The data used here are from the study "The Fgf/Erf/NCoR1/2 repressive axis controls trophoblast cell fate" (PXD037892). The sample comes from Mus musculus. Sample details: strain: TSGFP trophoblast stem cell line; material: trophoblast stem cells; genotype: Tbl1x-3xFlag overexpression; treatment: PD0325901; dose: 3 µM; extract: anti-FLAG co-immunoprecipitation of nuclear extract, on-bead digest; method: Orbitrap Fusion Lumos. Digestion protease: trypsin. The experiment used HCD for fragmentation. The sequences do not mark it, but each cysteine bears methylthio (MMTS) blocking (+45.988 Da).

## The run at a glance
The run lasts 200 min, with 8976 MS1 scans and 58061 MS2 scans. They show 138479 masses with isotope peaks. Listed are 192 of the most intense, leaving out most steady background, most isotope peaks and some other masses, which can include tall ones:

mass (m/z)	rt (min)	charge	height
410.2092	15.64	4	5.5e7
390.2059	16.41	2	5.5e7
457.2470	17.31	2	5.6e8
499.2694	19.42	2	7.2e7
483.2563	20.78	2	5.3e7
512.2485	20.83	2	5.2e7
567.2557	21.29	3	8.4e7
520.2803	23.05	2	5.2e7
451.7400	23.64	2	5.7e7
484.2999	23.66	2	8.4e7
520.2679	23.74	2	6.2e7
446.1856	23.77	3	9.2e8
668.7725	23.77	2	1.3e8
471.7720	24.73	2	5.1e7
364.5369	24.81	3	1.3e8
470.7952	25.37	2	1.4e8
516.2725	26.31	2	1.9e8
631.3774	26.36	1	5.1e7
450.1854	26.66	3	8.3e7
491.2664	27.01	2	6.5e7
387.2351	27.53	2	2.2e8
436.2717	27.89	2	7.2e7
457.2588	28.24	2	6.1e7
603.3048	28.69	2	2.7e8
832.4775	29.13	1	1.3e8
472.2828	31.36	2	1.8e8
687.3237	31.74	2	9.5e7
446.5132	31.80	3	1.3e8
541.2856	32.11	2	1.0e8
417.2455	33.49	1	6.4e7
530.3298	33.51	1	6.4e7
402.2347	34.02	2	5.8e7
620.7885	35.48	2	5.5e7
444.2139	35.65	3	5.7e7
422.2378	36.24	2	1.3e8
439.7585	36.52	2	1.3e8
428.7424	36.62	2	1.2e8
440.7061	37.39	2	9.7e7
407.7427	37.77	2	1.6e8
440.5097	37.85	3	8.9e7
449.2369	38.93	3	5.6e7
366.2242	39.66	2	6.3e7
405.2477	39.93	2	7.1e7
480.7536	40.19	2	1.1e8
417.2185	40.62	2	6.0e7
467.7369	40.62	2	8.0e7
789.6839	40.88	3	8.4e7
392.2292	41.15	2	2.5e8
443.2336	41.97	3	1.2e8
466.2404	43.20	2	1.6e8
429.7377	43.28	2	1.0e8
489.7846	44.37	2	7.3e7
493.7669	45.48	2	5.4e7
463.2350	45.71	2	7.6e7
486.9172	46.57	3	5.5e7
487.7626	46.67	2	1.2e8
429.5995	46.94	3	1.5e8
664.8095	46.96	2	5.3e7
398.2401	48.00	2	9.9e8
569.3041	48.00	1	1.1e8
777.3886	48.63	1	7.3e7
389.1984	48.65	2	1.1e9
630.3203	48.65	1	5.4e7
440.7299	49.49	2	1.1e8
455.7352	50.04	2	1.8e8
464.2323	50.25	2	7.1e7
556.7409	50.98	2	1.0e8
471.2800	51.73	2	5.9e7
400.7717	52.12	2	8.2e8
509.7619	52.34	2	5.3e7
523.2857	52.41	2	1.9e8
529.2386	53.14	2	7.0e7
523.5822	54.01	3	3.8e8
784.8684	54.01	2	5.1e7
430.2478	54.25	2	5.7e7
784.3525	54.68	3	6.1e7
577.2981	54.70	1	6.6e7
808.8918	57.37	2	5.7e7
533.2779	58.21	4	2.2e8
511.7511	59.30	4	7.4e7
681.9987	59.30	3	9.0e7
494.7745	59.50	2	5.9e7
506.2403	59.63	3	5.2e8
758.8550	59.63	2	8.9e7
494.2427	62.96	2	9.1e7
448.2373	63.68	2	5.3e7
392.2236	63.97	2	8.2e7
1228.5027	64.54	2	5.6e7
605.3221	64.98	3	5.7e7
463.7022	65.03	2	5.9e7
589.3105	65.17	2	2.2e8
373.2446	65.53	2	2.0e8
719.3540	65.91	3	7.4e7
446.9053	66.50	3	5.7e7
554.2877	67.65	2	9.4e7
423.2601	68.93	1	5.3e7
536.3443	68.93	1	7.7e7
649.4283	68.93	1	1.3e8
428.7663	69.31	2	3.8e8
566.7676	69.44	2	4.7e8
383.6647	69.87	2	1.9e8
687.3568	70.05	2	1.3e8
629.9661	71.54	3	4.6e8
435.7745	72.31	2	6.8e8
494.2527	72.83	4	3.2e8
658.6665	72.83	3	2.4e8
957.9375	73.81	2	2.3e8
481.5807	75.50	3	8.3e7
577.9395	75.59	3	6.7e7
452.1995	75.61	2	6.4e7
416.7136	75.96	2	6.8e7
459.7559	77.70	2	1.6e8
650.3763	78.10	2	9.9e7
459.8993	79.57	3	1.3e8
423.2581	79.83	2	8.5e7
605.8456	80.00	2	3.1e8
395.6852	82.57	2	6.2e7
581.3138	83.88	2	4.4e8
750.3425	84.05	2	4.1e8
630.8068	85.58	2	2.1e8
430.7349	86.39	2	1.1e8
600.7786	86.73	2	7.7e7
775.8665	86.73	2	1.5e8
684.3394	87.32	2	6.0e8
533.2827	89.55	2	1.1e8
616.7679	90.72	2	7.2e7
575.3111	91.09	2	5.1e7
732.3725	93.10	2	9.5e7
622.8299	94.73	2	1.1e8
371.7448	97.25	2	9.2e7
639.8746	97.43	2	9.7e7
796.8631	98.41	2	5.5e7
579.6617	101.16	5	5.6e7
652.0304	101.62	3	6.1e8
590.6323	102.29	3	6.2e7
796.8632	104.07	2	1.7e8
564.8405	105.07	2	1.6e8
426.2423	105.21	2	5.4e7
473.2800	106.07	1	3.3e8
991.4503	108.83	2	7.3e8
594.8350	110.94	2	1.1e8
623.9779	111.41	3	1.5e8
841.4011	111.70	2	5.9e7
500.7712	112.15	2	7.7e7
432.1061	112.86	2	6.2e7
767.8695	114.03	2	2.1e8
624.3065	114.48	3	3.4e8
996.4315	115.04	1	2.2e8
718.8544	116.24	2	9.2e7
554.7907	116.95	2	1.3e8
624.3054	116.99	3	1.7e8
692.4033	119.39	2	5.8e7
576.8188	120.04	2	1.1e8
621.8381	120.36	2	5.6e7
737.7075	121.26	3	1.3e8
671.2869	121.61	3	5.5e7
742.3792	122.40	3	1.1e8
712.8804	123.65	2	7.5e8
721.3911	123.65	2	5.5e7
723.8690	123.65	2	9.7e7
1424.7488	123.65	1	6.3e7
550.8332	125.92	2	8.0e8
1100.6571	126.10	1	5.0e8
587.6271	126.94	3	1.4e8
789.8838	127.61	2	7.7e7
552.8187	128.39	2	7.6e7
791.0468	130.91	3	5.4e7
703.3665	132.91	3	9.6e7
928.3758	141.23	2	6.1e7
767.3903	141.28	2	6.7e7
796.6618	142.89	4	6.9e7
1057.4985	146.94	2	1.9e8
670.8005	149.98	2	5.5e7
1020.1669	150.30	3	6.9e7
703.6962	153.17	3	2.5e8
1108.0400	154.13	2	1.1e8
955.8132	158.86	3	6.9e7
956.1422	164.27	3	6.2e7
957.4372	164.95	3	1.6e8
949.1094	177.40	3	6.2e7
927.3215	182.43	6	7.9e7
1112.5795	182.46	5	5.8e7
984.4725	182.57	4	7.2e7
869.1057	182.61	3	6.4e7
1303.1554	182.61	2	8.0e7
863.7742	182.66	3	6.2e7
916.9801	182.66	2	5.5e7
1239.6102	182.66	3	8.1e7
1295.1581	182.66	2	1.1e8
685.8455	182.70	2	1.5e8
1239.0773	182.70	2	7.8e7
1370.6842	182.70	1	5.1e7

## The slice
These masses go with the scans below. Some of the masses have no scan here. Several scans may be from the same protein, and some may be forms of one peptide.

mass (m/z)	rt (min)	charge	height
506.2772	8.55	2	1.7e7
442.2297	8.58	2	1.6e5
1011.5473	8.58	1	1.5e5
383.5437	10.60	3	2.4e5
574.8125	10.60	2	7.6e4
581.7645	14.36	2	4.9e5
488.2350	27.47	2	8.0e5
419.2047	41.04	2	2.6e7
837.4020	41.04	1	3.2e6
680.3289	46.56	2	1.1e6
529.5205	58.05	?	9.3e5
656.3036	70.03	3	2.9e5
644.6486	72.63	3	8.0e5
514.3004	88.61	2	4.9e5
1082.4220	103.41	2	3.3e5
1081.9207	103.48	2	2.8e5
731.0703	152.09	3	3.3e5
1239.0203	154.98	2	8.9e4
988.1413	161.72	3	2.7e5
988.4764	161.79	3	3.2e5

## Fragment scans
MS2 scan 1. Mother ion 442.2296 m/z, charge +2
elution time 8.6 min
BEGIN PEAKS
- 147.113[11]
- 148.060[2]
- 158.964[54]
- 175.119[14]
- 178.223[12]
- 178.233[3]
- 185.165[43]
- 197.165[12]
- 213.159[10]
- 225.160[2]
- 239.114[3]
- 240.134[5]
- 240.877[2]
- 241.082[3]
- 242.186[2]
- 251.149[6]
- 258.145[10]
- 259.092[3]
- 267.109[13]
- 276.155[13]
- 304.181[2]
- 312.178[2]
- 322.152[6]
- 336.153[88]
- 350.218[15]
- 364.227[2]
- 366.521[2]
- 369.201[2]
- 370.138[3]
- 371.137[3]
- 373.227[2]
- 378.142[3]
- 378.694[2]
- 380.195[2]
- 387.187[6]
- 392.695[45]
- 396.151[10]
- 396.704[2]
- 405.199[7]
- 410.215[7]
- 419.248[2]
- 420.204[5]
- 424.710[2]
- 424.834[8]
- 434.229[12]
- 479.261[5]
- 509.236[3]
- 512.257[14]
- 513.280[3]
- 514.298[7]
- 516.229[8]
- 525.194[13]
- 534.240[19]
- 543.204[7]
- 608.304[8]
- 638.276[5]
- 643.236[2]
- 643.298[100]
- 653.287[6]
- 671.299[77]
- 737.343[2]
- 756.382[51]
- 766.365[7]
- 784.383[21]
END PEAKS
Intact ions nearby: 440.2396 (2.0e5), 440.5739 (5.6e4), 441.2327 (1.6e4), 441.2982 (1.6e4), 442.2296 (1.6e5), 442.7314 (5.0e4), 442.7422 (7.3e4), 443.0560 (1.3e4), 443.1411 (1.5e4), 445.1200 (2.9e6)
Proposed sequence: VLHEEEK, confident
From: G protein pathway suppressor 2 (Gps2, Q921N8)
Identified fragments:
y1 147.11
a2 185.17
b2 213.16
HE-CO internal 239.11
b4++ 240.13
EE-H2O internal 241.08
LH internal 251.15
y2-H2O 258.15
EE internal 259.09
HE internal 267.11
y2 276.16
y5++ 336.15
b3 350.22
HEE-H2O internal 378.14
LHE internal 380.20
y3-H2O 387.19
y6++ 392.70
HEE internal 396.15
y3 405.20
b4 479.26
LHEE internal 509.24
y4-H2O 516.23
HEEE internal 525.19
y4 534.24
b5 608.30
y5-H2O 653.29
y5 671.30
b6 737.34
y6-H2O 766.37
y6 784.38

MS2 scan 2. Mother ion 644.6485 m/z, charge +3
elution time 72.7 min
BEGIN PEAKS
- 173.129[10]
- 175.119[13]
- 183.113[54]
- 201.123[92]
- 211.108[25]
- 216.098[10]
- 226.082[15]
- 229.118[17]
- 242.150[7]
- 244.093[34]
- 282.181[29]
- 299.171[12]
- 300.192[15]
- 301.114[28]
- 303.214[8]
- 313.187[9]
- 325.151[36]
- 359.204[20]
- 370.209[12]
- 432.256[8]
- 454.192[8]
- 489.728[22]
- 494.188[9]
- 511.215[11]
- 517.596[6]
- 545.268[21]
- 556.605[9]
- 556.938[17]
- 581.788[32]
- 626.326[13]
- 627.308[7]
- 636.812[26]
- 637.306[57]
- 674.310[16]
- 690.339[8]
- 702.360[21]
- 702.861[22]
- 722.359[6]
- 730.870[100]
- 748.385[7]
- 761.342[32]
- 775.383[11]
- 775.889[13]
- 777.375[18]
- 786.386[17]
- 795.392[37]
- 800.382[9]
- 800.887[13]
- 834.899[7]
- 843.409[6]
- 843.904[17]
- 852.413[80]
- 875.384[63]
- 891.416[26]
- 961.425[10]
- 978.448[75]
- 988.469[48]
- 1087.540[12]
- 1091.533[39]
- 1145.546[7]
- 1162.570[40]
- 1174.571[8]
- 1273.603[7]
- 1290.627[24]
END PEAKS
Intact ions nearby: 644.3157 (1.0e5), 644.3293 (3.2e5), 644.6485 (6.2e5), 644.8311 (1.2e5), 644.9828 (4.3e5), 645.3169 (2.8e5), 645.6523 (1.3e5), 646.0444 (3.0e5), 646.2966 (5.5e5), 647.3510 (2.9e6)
Proposed sequence: EVNEGIQALSNSEEERK, confident
From: Formin-binding protein 4 (Fnbp4, Q6ZQ03)
Identified fragments:
a2 201.12
b2-H2O 211.11
NE-CO internal 216.10
NE-H2O internal 226.08
b2 229.12
IQ internal 242.15
NE internal 244.09
GIQ internal 299.17
NEG internal 301.11
y2 303.21
IQA internal 313.19
b3-H2O 325.15
GIQA internal 370.21
y3 432.26
b4-H2O 454.19
y8++ 489.73
b5-H2O 511.22
y10++ 581.79
y11-H2O++ 636.81
y11-NH3++ 637.31
y5 690.34
y12++ 702.36
y12++ isotope 702.86
y13-NH3++ 722.36
y13++ 730.87
y6 777.38
y14-H2O++ 786.39
y14++ 795.39
y15-H2O++ 843.41
y15-NH3++ 843.90
y15++ 852.41
y7 891.42
y8-NH3 961.43
y8 978.45
y9 1091.53
y10-NH3 1145.55
y10 1162.57
y11-NH3 1273.60
y11 1290.63

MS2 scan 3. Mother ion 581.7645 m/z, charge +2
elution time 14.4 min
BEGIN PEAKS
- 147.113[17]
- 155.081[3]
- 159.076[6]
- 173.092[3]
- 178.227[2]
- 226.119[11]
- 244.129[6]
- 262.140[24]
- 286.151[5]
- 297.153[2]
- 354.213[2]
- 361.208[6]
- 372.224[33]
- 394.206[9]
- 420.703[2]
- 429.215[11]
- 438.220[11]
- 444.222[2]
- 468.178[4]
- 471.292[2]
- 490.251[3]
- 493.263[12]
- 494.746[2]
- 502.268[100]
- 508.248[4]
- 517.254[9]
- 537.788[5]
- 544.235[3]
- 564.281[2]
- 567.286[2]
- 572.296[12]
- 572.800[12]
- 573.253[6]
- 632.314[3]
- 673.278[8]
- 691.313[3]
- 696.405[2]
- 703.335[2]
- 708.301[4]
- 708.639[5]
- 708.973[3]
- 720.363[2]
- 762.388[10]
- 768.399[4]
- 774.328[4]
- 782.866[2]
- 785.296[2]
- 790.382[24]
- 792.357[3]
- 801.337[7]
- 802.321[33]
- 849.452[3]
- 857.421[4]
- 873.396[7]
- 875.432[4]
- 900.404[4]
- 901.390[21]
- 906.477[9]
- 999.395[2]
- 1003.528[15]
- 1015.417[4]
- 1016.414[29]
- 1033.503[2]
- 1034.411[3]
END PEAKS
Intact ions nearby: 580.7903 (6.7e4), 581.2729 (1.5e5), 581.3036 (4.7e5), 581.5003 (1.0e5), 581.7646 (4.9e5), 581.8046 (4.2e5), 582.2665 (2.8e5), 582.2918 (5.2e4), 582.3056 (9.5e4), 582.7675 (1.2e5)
Proposed sequence: RQ[Deamidated]EEEEVDK, confident
From: G protein pathway suppressor 2 (Gps2, Q921N8)
Identified fragments:
y1 147.11
y2-H2O 244.13
y2 262.14
b2 286.15
y3 361.21
y4 490.25
b4 544.24
prec-NH3++ 573.25
b5 673.28
a6 774.33
b6-NH3 785.30
b6 802.32
a7 873.40
b7 901.39
b8-NH3 999.40
b8 1016.41

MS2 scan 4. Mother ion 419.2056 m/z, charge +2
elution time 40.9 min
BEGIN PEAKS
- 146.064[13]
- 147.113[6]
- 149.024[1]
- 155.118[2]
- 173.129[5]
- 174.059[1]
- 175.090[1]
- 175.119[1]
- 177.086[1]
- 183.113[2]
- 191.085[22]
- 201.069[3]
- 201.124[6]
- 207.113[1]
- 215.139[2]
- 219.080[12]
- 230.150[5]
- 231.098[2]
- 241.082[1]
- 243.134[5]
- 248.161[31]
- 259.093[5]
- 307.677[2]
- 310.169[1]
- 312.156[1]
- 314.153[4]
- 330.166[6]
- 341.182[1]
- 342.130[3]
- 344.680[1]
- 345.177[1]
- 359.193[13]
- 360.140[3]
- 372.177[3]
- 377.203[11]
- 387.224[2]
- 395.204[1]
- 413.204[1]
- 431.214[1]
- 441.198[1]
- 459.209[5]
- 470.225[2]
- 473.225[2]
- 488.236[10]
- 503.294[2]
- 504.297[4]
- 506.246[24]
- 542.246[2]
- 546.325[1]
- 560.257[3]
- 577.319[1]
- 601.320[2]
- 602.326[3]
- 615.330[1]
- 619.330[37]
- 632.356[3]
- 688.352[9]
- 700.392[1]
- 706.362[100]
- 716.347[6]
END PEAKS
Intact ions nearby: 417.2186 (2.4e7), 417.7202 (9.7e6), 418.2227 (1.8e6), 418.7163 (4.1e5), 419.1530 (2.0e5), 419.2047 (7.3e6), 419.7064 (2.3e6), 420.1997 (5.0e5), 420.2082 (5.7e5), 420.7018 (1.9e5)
Proposed sequence: MSLEETK, confident
From: G protein pathway suppressor 2 (Gps2, Q921N8)
Identified fragments:
y1 147.11
SL-CO internal 173.13
SL-H2O internal 183.11
a2 191.09
b2-H2O 201.07
SL internal 201.12
LE-CO internal 215.14
b2 219.08
y2-H2O 230.15
ET internal 231.10
EE-H2O internal 241.08
LE internal 243.13
y2 248.16
EE internal 259.09
y5++ 310.17
SLE-H2O internal 312.16
b3-H2O 314.15
SLE internal 330.17
EET-H2O internal 342.13
y6-H2O++ 344.68
y3-H2O 359.19
EET internal 360.14
LEE internal 372.18
y3 377.20
SLEE internal 459.21
LEET internal 473.23
y4-H2O 488.24
y4 506.25
y5-H2O 601.32
y5 619.33
y6-H2O 688.35
y6 706.36

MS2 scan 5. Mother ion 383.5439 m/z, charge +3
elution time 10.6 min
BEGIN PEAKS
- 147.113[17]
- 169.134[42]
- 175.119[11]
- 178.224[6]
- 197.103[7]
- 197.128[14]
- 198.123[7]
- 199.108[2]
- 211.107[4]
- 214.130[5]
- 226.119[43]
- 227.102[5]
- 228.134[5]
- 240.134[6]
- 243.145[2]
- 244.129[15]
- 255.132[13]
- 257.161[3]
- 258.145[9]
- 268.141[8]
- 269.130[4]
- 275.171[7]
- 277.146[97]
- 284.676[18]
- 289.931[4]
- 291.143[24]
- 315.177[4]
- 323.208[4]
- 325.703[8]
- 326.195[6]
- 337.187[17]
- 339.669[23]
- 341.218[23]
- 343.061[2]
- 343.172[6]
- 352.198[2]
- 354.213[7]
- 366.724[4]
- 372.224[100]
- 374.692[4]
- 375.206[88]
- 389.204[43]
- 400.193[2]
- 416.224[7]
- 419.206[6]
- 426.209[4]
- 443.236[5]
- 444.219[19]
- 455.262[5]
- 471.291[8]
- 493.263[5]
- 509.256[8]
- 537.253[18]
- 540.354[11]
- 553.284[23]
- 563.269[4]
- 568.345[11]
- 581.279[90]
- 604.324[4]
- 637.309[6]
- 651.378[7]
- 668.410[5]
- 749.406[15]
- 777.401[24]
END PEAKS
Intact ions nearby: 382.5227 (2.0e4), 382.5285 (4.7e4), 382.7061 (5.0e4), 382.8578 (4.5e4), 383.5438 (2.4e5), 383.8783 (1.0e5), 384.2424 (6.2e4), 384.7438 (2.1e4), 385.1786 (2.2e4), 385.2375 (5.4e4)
Proposed sequence: GRETHPVPQK, confident
From: Chromobox protein homolog 2 (Cbx2, P30658)
Identified fragments:
y1 147.11
PV-CO internal 169.13
b2-NH3 197.10
PV internal 197.13
PQ-CO internal 198.12
b2 214.13
PQ internal 226.12
y2-H2O 257.16
y2-NH3 258.15
y2 275.17
y5++ 284.68
b5++ 291.14
a3 315.18
b6++ 339.67
b3 343.17
y3-H2O 354.21
y3 372.22
b7++ 389.20
a4 416.22
b4-H2O 426.21
b4 444.22
y4 471.29
a5 553.28
b5-H2O 563.27
y5 568.35
b5 581.28
a7 749.41
b7 777.40

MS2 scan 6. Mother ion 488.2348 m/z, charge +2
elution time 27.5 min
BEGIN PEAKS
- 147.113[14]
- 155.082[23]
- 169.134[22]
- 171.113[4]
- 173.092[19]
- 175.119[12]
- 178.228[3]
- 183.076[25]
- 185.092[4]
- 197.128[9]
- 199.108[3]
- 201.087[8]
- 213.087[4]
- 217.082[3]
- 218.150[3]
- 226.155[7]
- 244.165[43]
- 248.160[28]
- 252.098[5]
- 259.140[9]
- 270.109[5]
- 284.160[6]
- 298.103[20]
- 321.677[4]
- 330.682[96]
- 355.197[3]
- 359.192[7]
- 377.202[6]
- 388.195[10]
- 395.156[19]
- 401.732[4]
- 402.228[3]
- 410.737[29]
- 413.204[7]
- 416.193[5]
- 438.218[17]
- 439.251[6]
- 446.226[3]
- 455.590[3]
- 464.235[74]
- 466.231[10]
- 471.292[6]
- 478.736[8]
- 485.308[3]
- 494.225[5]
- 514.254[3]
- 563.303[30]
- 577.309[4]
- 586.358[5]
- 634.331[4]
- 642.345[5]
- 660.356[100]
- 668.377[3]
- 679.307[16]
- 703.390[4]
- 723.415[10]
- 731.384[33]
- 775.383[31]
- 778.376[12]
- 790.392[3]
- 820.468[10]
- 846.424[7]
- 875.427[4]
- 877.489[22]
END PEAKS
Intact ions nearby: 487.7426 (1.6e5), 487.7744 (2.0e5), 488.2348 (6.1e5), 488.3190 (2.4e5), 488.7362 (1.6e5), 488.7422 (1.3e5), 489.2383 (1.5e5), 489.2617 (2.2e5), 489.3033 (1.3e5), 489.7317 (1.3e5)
Proposed sequence: EADPVSETK, confident
From: Formin-binding protein 4 (Fnbp4, Q6ZQ03)
Identified fragments:
y1 147.11
PV-CO internal 169.13
a2 173.09
b2-H2O 183.08
DP-CO internal 185.09
PV internal 197.13
b2 201.09
DP internal 213.09
SE internal 217.08
y2 248.16
PVS internal 284.16
b3-H2O 298.10
y6-H2O++ 321.68
y6++ 330.68
y3-H2O 359.19
y3 377.20
y7++ 388.20
b4-H2O 395.16
PVSE internal 413.20
y4-H2O 446.23
y4 464.24
b5-H2O 494.23
PVSET internal 514.25
y5 563.30
y6-H2O 642.35
y6 660.36
y7 775.38
y8 846.42

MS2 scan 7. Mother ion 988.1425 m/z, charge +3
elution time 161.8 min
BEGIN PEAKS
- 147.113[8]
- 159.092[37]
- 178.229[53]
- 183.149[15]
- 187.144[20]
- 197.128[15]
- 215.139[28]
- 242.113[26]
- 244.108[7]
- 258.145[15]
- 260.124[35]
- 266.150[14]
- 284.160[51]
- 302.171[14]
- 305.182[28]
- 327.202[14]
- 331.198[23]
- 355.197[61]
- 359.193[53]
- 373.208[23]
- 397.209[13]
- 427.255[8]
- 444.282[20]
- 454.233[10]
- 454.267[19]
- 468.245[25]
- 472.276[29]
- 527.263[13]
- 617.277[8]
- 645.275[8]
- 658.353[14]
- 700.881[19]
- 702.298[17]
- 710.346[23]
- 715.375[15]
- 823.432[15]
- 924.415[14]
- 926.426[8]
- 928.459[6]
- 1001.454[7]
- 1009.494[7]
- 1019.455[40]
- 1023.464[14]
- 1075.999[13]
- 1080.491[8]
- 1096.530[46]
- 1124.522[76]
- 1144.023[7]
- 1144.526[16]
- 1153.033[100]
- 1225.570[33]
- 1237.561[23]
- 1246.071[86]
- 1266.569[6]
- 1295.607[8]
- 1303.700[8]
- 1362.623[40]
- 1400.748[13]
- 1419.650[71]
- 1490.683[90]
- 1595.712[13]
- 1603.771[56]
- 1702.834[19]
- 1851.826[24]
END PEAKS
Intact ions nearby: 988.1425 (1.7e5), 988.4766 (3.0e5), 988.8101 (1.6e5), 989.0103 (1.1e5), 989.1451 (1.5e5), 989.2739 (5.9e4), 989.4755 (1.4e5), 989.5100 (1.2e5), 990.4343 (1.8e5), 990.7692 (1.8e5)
Proposed sequence: ITSAVWGPLGECVIAGHESGELNQYSAK, confident
From: Eukaryotic translation initiation factor 3 subunit I (Eif3i, Q9QZD9)
Identified fragments:
y1 147.11
imm. W 159.09
a2 187.14
b2-H2O 197.13
b2 215.14
TSA-H2O internal 242.11
WG internal 244.11
SAV internal 258.15
TSA internal 260.12
b3-H2O 284.16
b3 302.17
y3 305.18
b4-H2O 355.20
TSAV internal 359.19
b4 373.21
PLGE internal 397.21
a5 444.28
b5-H2O 454.27
y4 468.25
b5 472.28
PLGECV internal 645.28
b6 658.35
y6 710.35
b7 715.38
y7 823.43
y17++ 926.43
y9 1009.49
y19++ 1019.46
y20++ 1076.00
y10 1096.53
y21++ 1124.52
y22-H2O++ 1144.02
y22-NH3++ 1144.53
y22++ 1153.03
y11 1225.57
y23-NH3++ 1237.56
y23++ 1246.07
y24++ 1295.61
y12 1362.62
y13 1419.65
y14 1490.68
y15 1603.77
y16 1702.83
y17 1851.83

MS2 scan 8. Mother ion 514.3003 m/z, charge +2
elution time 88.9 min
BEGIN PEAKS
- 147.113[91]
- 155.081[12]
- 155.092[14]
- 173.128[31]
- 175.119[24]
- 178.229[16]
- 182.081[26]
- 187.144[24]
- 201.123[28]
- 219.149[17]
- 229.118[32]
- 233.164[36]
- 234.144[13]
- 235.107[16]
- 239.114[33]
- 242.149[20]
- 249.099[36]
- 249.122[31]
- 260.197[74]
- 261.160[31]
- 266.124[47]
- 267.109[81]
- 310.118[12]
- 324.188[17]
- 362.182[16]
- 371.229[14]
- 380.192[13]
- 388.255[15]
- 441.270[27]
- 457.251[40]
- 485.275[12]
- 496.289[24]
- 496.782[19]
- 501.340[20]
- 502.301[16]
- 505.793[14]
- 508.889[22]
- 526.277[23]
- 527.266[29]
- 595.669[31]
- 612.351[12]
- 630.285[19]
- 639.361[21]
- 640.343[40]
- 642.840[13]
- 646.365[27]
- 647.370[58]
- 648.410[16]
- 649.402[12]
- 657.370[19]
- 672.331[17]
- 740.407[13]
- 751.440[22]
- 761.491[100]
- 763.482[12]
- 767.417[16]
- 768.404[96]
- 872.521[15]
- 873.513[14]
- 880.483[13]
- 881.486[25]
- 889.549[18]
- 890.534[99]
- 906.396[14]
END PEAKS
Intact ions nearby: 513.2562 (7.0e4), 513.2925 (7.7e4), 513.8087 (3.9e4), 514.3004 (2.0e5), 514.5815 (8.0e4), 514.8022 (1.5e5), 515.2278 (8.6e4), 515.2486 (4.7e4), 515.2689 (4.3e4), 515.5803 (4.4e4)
Proposed sequence: HQ[Deamidated]LFLQLK, confident
From: G protein pathway suppressor 2 (Gps2, Q921N8)
Identified fragments:
y1 147.11
LF-CO internal 233.16
a2 239.11
LQ internal 242.15
b2-H2O 249.10
y2 260.20
LF internal 261.16
b2 267.11
b3-H2O 362.18
y3-NH3 371.23
b3 380.19
y3 388.26
y4 501.34
LFLQ internal 502.30
b4 527.27
a5 612.35
b5 640.34
y5 648.41
a6 740.41
y6 761.49
b6 768.40
y7-NH3 873.51
b7 881.49
y7 890.53

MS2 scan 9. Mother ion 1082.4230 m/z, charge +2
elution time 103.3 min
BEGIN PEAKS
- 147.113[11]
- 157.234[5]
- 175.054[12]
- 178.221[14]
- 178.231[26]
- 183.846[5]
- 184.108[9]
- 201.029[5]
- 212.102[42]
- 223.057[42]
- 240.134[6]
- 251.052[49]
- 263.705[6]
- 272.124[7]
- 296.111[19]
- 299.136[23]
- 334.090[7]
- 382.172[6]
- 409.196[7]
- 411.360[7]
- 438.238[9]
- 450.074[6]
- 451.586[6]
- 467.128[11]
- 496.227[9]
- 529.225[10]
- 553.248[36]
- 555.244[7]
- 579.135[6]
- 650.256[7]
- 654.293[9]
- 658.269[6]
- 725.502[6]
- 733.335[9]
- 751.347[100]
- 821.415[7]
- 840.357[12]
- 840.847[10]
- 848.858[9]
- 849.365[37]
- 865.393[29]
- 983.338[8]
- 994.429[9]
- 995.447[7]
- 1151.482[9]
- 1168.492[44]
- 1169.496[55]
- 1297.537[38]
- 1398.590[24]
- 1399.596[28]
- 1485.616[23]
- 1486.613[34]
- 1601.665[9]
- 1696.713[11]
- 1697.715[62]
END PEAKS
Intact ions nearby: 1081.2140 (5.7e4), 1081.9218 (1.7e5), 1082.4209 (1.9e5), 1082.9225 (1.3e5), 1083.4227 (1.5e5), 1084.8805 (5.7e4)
Proposed sequence: TCTDPNSTESSENPTGSLCK picked at isotope +1, confident
From: Formin-binding protein 4 (Fnbp4, Q6ZQ03)
Identified fragments:
y1 147.11
PN-CO internal 184.11
PN internal 212.10
a2 223.06
b2 251.05
y2 296.11
PNS internal 299.14
b3-H2O 334.09
y3 409.20
b4 467.13
y4 496.23
PNSTE internal 529.23
y5 553.25
y6 654.29
y7-H2O 733.34
y7 751.35
y16-NH3++ 840.36
y16++ 848.86
y16++ isotope 849.37
y8 865.39
y9 994.43
y11-NH3 1151.48
y11 1168.49
y11 isotope 1169.50
y12 1297.54
y13 1398.59
y13 isotope 1399.60
y14 1485.62
y14 isotope 1486.61
y16 1696.71
y16 isotope 1697.72

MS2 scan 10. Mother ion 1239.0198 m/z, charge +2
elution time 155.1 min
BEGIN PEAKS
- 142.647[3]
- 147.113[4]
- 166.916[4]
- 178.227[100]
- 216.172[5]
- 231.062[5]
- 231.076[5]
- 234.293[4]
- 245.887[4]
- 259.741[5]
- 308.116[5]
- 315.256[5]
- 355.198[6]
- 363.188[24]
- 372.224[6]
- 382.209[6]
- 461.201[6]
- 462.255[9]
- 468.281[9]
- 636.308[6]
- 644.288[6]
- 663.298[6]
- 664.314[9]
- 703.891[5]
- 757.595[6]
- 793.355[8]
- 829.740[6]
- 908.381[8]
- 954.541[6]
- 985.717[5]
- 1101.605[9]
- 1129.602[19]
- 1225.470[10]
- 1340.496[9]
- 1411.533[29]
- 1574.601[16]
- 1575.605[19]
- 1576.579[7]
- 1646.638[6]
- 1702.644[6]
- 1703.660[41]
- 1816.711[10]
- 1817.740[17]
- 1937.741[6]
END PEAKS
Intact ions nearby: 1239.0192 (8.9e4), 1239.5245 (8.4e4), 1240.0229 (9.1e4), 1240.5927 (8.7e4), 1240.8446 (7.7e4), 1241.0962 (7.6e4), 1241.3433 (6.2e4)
Proposed sequence: ATGGLCLLGAYADSDDDESDVSEK, fairly confident
From: Formin-binding protein 4 (Fnbp4, Q6ZQ03)
Identified fragments:
y1 147.11
y3 363.19
b5-H2O 382.21
y4 462.26
b7-H2O 644.29
y6 664.31
y7 793.36
y8 908.38
y11 1225.47
y12 1340.50
y13 1411.53
y14 1574.60
y14 isotope 1575.61
y16 1702.64

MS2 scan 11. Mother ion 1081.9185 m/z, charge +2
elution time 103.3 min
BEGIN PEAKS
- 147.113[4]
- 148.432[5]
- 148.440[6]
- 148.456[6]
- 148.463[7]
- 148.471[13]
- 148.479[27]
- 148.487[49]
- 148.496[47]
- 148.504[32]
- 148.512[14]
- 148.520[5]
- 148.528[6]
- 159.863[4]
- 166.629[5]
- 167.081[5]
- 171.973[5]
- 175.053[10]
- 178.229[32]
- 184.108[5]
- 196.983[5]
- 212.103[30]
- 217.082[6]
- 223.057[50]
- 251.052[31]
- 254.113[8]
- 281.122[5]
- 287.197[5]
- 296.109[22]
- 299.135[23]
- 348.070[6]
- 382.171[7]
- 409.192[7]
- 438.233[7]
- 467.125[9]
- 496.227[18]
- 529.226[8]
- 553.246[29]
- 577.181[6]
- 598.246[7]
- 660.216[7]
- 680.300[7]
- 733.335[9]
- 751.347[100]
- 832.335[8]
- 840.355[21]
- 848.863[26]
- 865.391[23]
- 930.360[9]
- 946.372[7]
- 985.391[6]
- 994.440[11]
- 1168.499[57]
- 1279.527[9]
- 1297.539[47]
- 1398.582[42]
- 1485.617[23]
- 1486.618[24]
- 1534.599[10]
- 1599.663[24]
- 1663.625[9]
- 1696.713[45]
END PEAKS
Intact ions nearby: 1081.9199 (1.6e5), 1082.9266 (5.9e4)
Proposed sequence: TCTDPNSTESSENPTGSLCK, confident
From: Formin-binding protein 4 (Fnbp4, Q6ZQ03)
Identified fragments:
y1 147.11
PN-CO internal 184.11
PN internal 212.10
TD internal 217.08
a2 223.06
b2 251.05
PNS-H2O internal 281.12
y2 296.11
PNS internal 299.14
y3 409.19
b4 467.13
y4 496.23
PNSTE internal 529.23
y5 553.25
b6-H2O 660.22
y7-H2O 733.34
y7 751.35
y16-NH3++ 840.36
y16++ 848.86
y8 865.39
y9 994.44
y11 1168.50
y12-H2O 1279.53
y12 1297.54
y13 1398.58
y14 1485.62
y14 isotope 1486.62
y15 1599.66
y16 1696.71

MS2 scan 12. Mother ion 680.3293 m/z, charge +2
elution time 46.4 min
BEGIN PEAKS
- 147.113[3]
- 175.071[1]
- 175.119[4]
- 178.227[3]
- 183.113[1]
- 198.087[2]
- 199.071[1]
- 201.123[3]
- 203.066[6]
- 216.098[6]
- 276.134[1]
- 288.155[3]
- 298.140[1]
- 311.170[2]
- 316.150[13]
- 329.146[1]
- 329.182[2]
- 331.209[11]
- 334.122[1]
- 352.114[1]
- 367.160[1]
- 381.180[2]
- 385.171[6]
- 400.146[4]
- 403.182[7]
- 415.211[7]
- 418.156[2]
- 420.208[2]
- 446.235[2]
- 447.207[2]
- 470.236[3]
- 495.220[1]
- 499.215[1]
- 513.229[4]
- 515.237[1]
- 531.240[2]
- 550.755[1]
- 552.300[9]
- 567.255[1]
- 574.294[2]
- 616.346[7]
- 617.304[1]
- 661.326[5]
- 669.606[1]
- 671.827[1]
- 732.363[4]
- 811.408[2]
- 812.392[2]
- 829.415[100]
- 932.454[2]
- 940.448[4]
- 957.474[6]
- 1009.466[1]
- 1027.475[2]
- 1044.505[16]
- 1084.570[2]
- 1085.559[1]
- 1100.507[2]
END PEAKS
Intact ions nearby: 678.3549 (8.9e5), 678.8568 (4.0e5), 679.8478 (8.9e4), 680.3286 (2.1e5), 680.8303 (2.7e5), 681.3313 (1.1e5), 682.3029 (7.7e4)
Proposed sequence: SDISQPASQDGVR, confident
From: Formin-binding protein 4 (Fnbp4, Q6ZQ03)
Identified fragments:
a2 175.07
y1 175.12
IS-H2O internal 183.11
SQ-H2O internal 198.09
IS internal 201.12
b2 203.07
SQ internal 216.10
a3 288.16
b3-H2O 298.14
ISQ-H2O internal 311.17
b3 316.15
ISQ internal 329.18
y3 331.21
b4-H2O 385.17
b4 403.18
y8++ 415.21
y4 446.24
y9-H2O++ 470.24
PASQD internal 499.22
b5-H2O 513.23
b5 531.24
y5 574.29
y6 661.33
y7 732.36
y8-H2O 811.41
y8-NH3 812.39
y8 829.42
y9-NH3 940.45
y9 957.47
y10-NH3 1027.48
y10 1044.51

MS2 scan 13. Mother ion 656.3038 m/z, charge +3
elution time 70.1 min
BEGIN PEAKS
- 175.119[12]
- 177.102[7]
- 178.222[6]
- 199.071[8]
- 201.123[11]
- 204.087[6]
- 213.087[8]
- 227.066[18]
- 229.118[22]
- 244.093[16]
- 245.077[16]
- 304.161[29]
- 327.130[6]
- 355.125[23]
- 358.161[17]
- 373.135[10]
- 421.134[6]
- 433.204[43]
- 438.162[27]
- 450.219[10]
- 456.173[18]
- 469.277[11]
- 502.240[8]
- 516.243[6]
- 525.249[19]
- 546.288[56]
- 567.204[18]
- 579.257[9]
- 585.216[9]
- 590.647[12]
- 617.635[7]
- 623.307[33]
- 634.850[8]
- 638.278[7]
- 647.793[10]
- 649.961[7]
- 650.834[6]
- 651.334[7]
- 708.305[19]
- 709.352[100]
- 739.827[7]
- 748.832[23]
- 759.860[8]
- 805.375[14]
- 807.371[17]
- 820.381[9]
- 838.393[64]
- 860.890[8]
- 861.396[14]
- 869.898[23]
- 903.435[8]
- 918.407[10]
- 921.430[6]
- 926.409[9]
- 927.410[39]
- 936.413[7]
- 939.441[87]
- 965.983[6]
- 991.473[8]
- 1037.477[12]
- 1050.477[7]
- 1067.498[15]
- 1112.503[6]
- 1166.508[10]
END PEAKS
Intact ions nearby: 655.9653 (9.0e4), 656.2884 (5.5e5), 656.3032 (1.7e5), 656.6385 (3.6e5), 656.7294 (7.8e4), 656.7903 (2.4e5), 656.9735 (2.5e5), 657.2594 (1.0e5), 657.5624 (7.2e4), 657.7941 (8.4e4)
Proposed sequence: IDEISDKETEVEESSEK, confident
From: Formin-binding protein 4 (Fnbp4, Q6ZQ03)
Identified fragments:
a2 201.12
b2 229.12
b3 358.16
y4 450.22
b9++ 516.24
y5 579.26
y6 708.31
y13-H2O++ 739.83
y13++ 748.83
y14++ 805.38
y7 807.37
y15-H2O++ 860.89
y15-H2O++ isotope 861.40
y15++ 869.90
y8-H2O 918.41
y16++ 927.41
y8 936.41
y10 1166.51
Likely interfering peptide: EDQTEYLEER (2+), giving y1 175.12, b2 245.08, y2 304.16, b3 373.14, y3 433.20, y4 546.29, y5 709.35, y6 838.39, y7 939.44, y8 1067.50

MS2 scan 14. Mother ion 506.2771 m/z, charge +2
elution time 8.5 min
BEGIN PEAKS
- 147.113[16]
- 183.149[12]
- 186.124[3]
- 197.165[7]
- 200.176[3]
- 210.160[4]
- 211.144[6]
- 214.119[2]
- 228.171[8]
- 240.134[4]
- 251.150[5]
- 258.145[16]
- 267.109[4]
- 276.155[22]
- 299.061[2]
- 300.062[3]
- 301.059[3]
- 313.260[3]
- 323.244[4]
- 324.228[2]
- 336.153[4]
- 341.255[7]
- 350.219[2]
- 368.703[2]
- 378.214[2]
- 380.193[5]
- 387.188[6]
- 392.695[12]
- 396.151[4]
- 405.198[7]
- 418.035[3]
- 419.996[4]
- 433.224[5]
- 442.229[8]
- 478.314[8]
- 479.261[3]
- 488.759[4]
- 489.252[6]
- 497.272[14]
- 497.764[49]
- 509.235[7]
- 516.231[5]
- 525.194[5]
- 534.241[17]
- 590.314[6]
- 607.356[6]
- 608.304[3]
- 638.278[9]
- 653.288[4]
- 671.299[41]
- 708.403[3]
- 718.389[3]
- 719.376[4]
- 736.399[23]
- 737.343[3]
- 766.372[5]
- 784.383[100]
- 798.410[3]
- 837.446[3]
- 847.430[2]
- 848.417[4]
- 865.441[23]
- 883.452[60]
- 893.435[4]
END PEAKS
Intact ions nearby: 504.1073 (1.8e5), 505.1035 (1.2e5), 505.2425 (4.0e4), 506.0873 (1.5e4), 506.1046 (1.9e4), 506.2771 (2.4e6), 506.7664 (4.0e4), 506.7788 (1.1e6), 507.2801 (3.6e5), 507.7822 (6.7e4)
Against scan 1, the neutral mass is about 128.10 Da heavier. The peaks in common include scan 1's y1, y2, y3, y4, y5, y5++, y6 and y6++. Shifted by that mass: scan 1's b2 to 341.26 (b3 here), b3 to 478.31 (b4 here), b4 to 607.36 (b5 here), b5 to 736.40 (b6 here), b6 to 865.44 (b7 here).
Proposed sequence: KVLHEEEK, confident
From: G protein pathway suppressor 2 (Gps2, Q921N8)
Identified fragments:
y1 147.11
a2 200.18
b2-H2O 210.16
b2-NH3 211.14
b2 228.17
LH internal 251.15
y2-H2O 258.15
HE internal 267.11
y2 276.16
a3 313.26
b3-H2O 323.24
b3-NH3 324.23
y5++ 336.15
b3 341.26
VLH internal 350.22
b6++ 368.70
LHE internal 380.19
y3-H2O 387.19
y6++ 392.70
HEE internal 396.15
y3 405.20
b7++ 433.22
y7++ 442.23
b4 478.31
VLHE internal 479.26
prec-H2O++ 497.27
prec-NH3++ 497.76
LHEE internal 509.24
y4-H2O 516.23
HEEE internal 525.19
y4 534.24
b5 607.36
y5-H2O 653.29
y5 671.30
a6 708.40
b6-H2O 718.39
b6-NH3 719.38
b6 736.40
y6-H2O 766.37
y6 784.38
a7 837.45
b7-H2O 847.43
b7-NH3 848.42
b7 865.44
y7 883.45

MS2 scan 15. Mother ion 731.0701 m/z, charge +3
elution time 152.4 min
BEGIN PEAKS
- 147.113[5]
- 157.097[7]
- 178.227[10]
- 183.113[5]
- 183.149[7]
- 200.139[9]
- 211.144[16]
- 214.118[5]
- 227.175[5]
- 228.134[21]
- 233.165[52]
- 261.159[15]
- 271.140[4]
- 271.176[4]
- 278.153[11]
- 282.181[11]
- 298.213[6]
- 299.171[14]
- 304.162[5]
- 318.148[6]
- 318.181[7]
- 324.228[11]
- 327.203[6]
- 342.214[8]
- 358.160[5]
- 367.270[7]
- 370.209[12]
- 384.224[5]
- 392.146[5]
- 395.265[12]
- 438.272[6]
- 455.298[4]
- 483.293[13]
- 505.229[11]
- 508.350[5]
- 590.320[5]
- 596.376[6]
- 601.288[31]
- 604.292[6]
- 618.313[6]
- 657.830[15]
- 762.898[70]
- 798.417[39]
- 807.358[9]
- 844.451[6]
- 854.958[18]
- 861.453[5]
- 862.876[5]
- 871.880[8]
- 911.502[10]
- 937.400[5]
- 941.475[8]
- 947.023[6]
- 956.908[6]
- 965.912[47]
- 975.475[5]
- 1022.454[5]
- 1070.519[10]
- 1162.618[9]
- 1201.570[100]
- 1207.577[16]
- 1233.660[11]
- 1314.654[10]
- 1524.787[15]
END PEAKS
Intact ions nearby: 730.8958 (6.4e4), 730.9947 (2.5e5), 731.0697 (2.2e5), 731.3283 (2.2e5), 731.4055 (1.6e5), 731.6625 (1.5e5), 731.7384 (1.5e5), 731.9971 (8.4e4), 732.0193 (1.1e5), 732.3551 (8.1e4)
Proposed sequence: GVAAALLAPLLPEGVKEEEER, confident
From: Formin-binding protein 4 (Fnbp4, Q6ZQ03)
Identified fragments:
b2 157.10
PL-CO internal 183.15
a3 200.14
PL internal 211.14
AAA internal 214.12
LL internal 227.18
b3 228.13
a4 271.18
LAP internal 282.18
ALL internal 298.21
b4 299.17
y2 304.16
PLL internal 324.23
AAAL internal 327.20
a5 342.21
b5 370.21
LLAP internal 395.27
a6 455.30
b6 483.29
b7 596.38
y10++ 601.29
y11++ 657.83
y13++ 762.90
y14++ 798.42
y15++ 854.96
y16++ 911.50
y17++ 947.02
y8 975.48
y10 1201.57
y11 1314.65
y13 1524.79

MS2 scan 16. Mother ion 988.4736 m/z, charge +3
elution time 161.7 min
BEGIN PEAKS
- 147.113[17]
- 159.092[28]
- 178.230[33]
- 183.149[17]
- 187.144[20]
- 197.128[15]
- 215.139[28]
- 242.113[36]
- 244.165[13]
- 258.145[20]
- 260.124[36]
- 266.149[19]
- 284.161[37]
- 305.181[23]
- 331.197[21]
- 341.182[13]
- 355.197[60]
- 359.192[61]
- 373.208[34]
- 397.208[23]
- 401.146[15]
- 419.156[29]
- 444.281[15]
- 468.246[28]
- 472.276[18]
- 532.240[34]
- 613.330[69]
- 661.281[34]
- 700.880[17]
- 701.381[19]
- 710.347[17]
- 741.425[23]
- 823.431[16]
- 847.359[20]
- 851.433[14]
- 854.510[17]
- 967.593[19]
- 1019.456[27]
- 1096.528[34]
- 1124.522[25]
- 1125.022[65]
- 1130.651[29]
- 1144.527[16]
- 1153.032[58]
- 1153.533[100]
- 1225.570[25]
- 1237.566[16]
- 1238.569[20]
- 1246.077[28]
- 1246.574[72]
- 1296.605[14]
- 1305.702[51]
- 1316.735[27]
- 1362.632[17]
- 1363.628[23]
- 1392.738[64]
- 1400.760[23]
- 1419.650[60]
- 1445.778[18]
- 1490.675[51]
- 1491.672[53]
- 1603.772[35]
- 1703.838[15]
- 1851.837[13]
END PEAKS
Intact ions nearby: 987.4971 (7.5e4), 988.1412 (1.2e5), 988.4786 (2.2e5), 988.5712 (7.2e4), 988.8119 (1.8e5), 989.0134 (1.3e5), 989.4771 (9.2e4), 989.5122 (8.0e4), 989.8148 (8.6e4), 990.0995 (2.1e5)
Proposed sequence: ITSAVWGPLGECVIAGHESGELNQYSAK picked at isotope +1, confident
From: Eukaryotic translation initiation factor 3 subunit I (Eif3i, Q9QZD9)
Identified fragments:
y1 147.11
imm. W 159.09
a2 187.14
b2-H2O 197.13
b2 215.14
TSA-H2O internal 242.11
SAV internal 258.15
TSA internal 260.12
b3-H2O 284.16
y3 305.18
b4-H2O 355.20
TSAV internal 359.19
b4 373.21
PLGE internal 397.21
a5 444.28
y4 468.25
b5 472.28
y6 710.35
y7 823.43
y19++ 1019.46
y10 1096.53
y21++ 1124.52
y21++ isotope 1125.02
y22-NH3++ 1144.53
y22++ 1153.03
y22++ isotope 1153.53
y11 1225.57
y23-NH3++ 1237.57
y23++ 1246.08
y23++ isotope 1246.57
y12 1362.63
y12 isotope 1363.63
y13 1419.65
y14 1490.68
y14 isotope 1491.67
y15 1603.77
y17 1851.84

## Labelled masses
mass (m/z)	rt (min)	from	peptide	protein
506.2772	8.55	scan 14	KVLHEEEK	Gps2
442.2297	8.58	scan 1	VLHEEEK	Gps2
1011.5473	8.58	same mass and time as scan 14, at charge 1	KVLHEEEK	Gps2
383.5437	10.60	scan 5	GRETHPVPQK	Cbx2
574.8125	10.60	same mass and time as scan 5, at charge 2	GRETHPVPQK	Cbx2
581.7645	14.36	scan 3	RQ[Deamidated]EEEEVDK	Gps2
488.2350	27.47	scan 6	EADPVSETK	Fnbp4
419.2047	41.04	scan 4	MSLEETK	Gps2
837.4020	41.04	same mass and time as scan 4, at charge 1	MSLEETK	Gps2
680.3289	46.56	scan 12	SDISQPASQDGVR	Fnbp4
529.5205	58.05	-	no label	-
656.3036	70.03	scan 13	IDEISDKETEVEESSEK	Fnbp4
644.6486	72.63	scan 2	EVNEGIQALSNSEEERK	Fnbp4
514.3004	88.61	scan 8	HQ[Deamidated]LFLQLK	Gps2
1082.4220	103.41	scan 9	TCTDPNSTESSENPTGSLCK picked at isotope +1	Fnbp4
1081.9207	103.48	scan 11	TCTDPNSTESSENPTGSLCK	Fnbp4
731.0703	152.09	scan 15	GVAAALLAPLLPEGVKEEEER	Fnbp4
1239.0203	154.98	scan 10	ATGGLCLLGAYADSDDDESDVSEK	Fnbp4
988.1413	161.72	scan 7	ITSAVWGPLGECVIAGHESGELNQYSAK	Eif3i
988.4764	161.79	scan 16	ITSAVWGPLGECVIAGHESGELNQYSAK picked at isotope +1	Eif3i

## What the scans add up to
- Scans 1, 3, 4, 8 and 14: 5 peptides of G protein pathway suppressor 2 (Gps2, Q921N8). These scans cover residues 30-38, 60-66 and 84-99 of its 327 residues.
- Scans 2, 6, 9, 10, 11, 12, 13 and 15: 7 peptides of Formin-binding protein 4 (Fnbp4, Q6ZQ03). These scans cover residues 107-130, 307-344, 353-361, 443-455, 503-519 and 662-681 of its 1031 residues.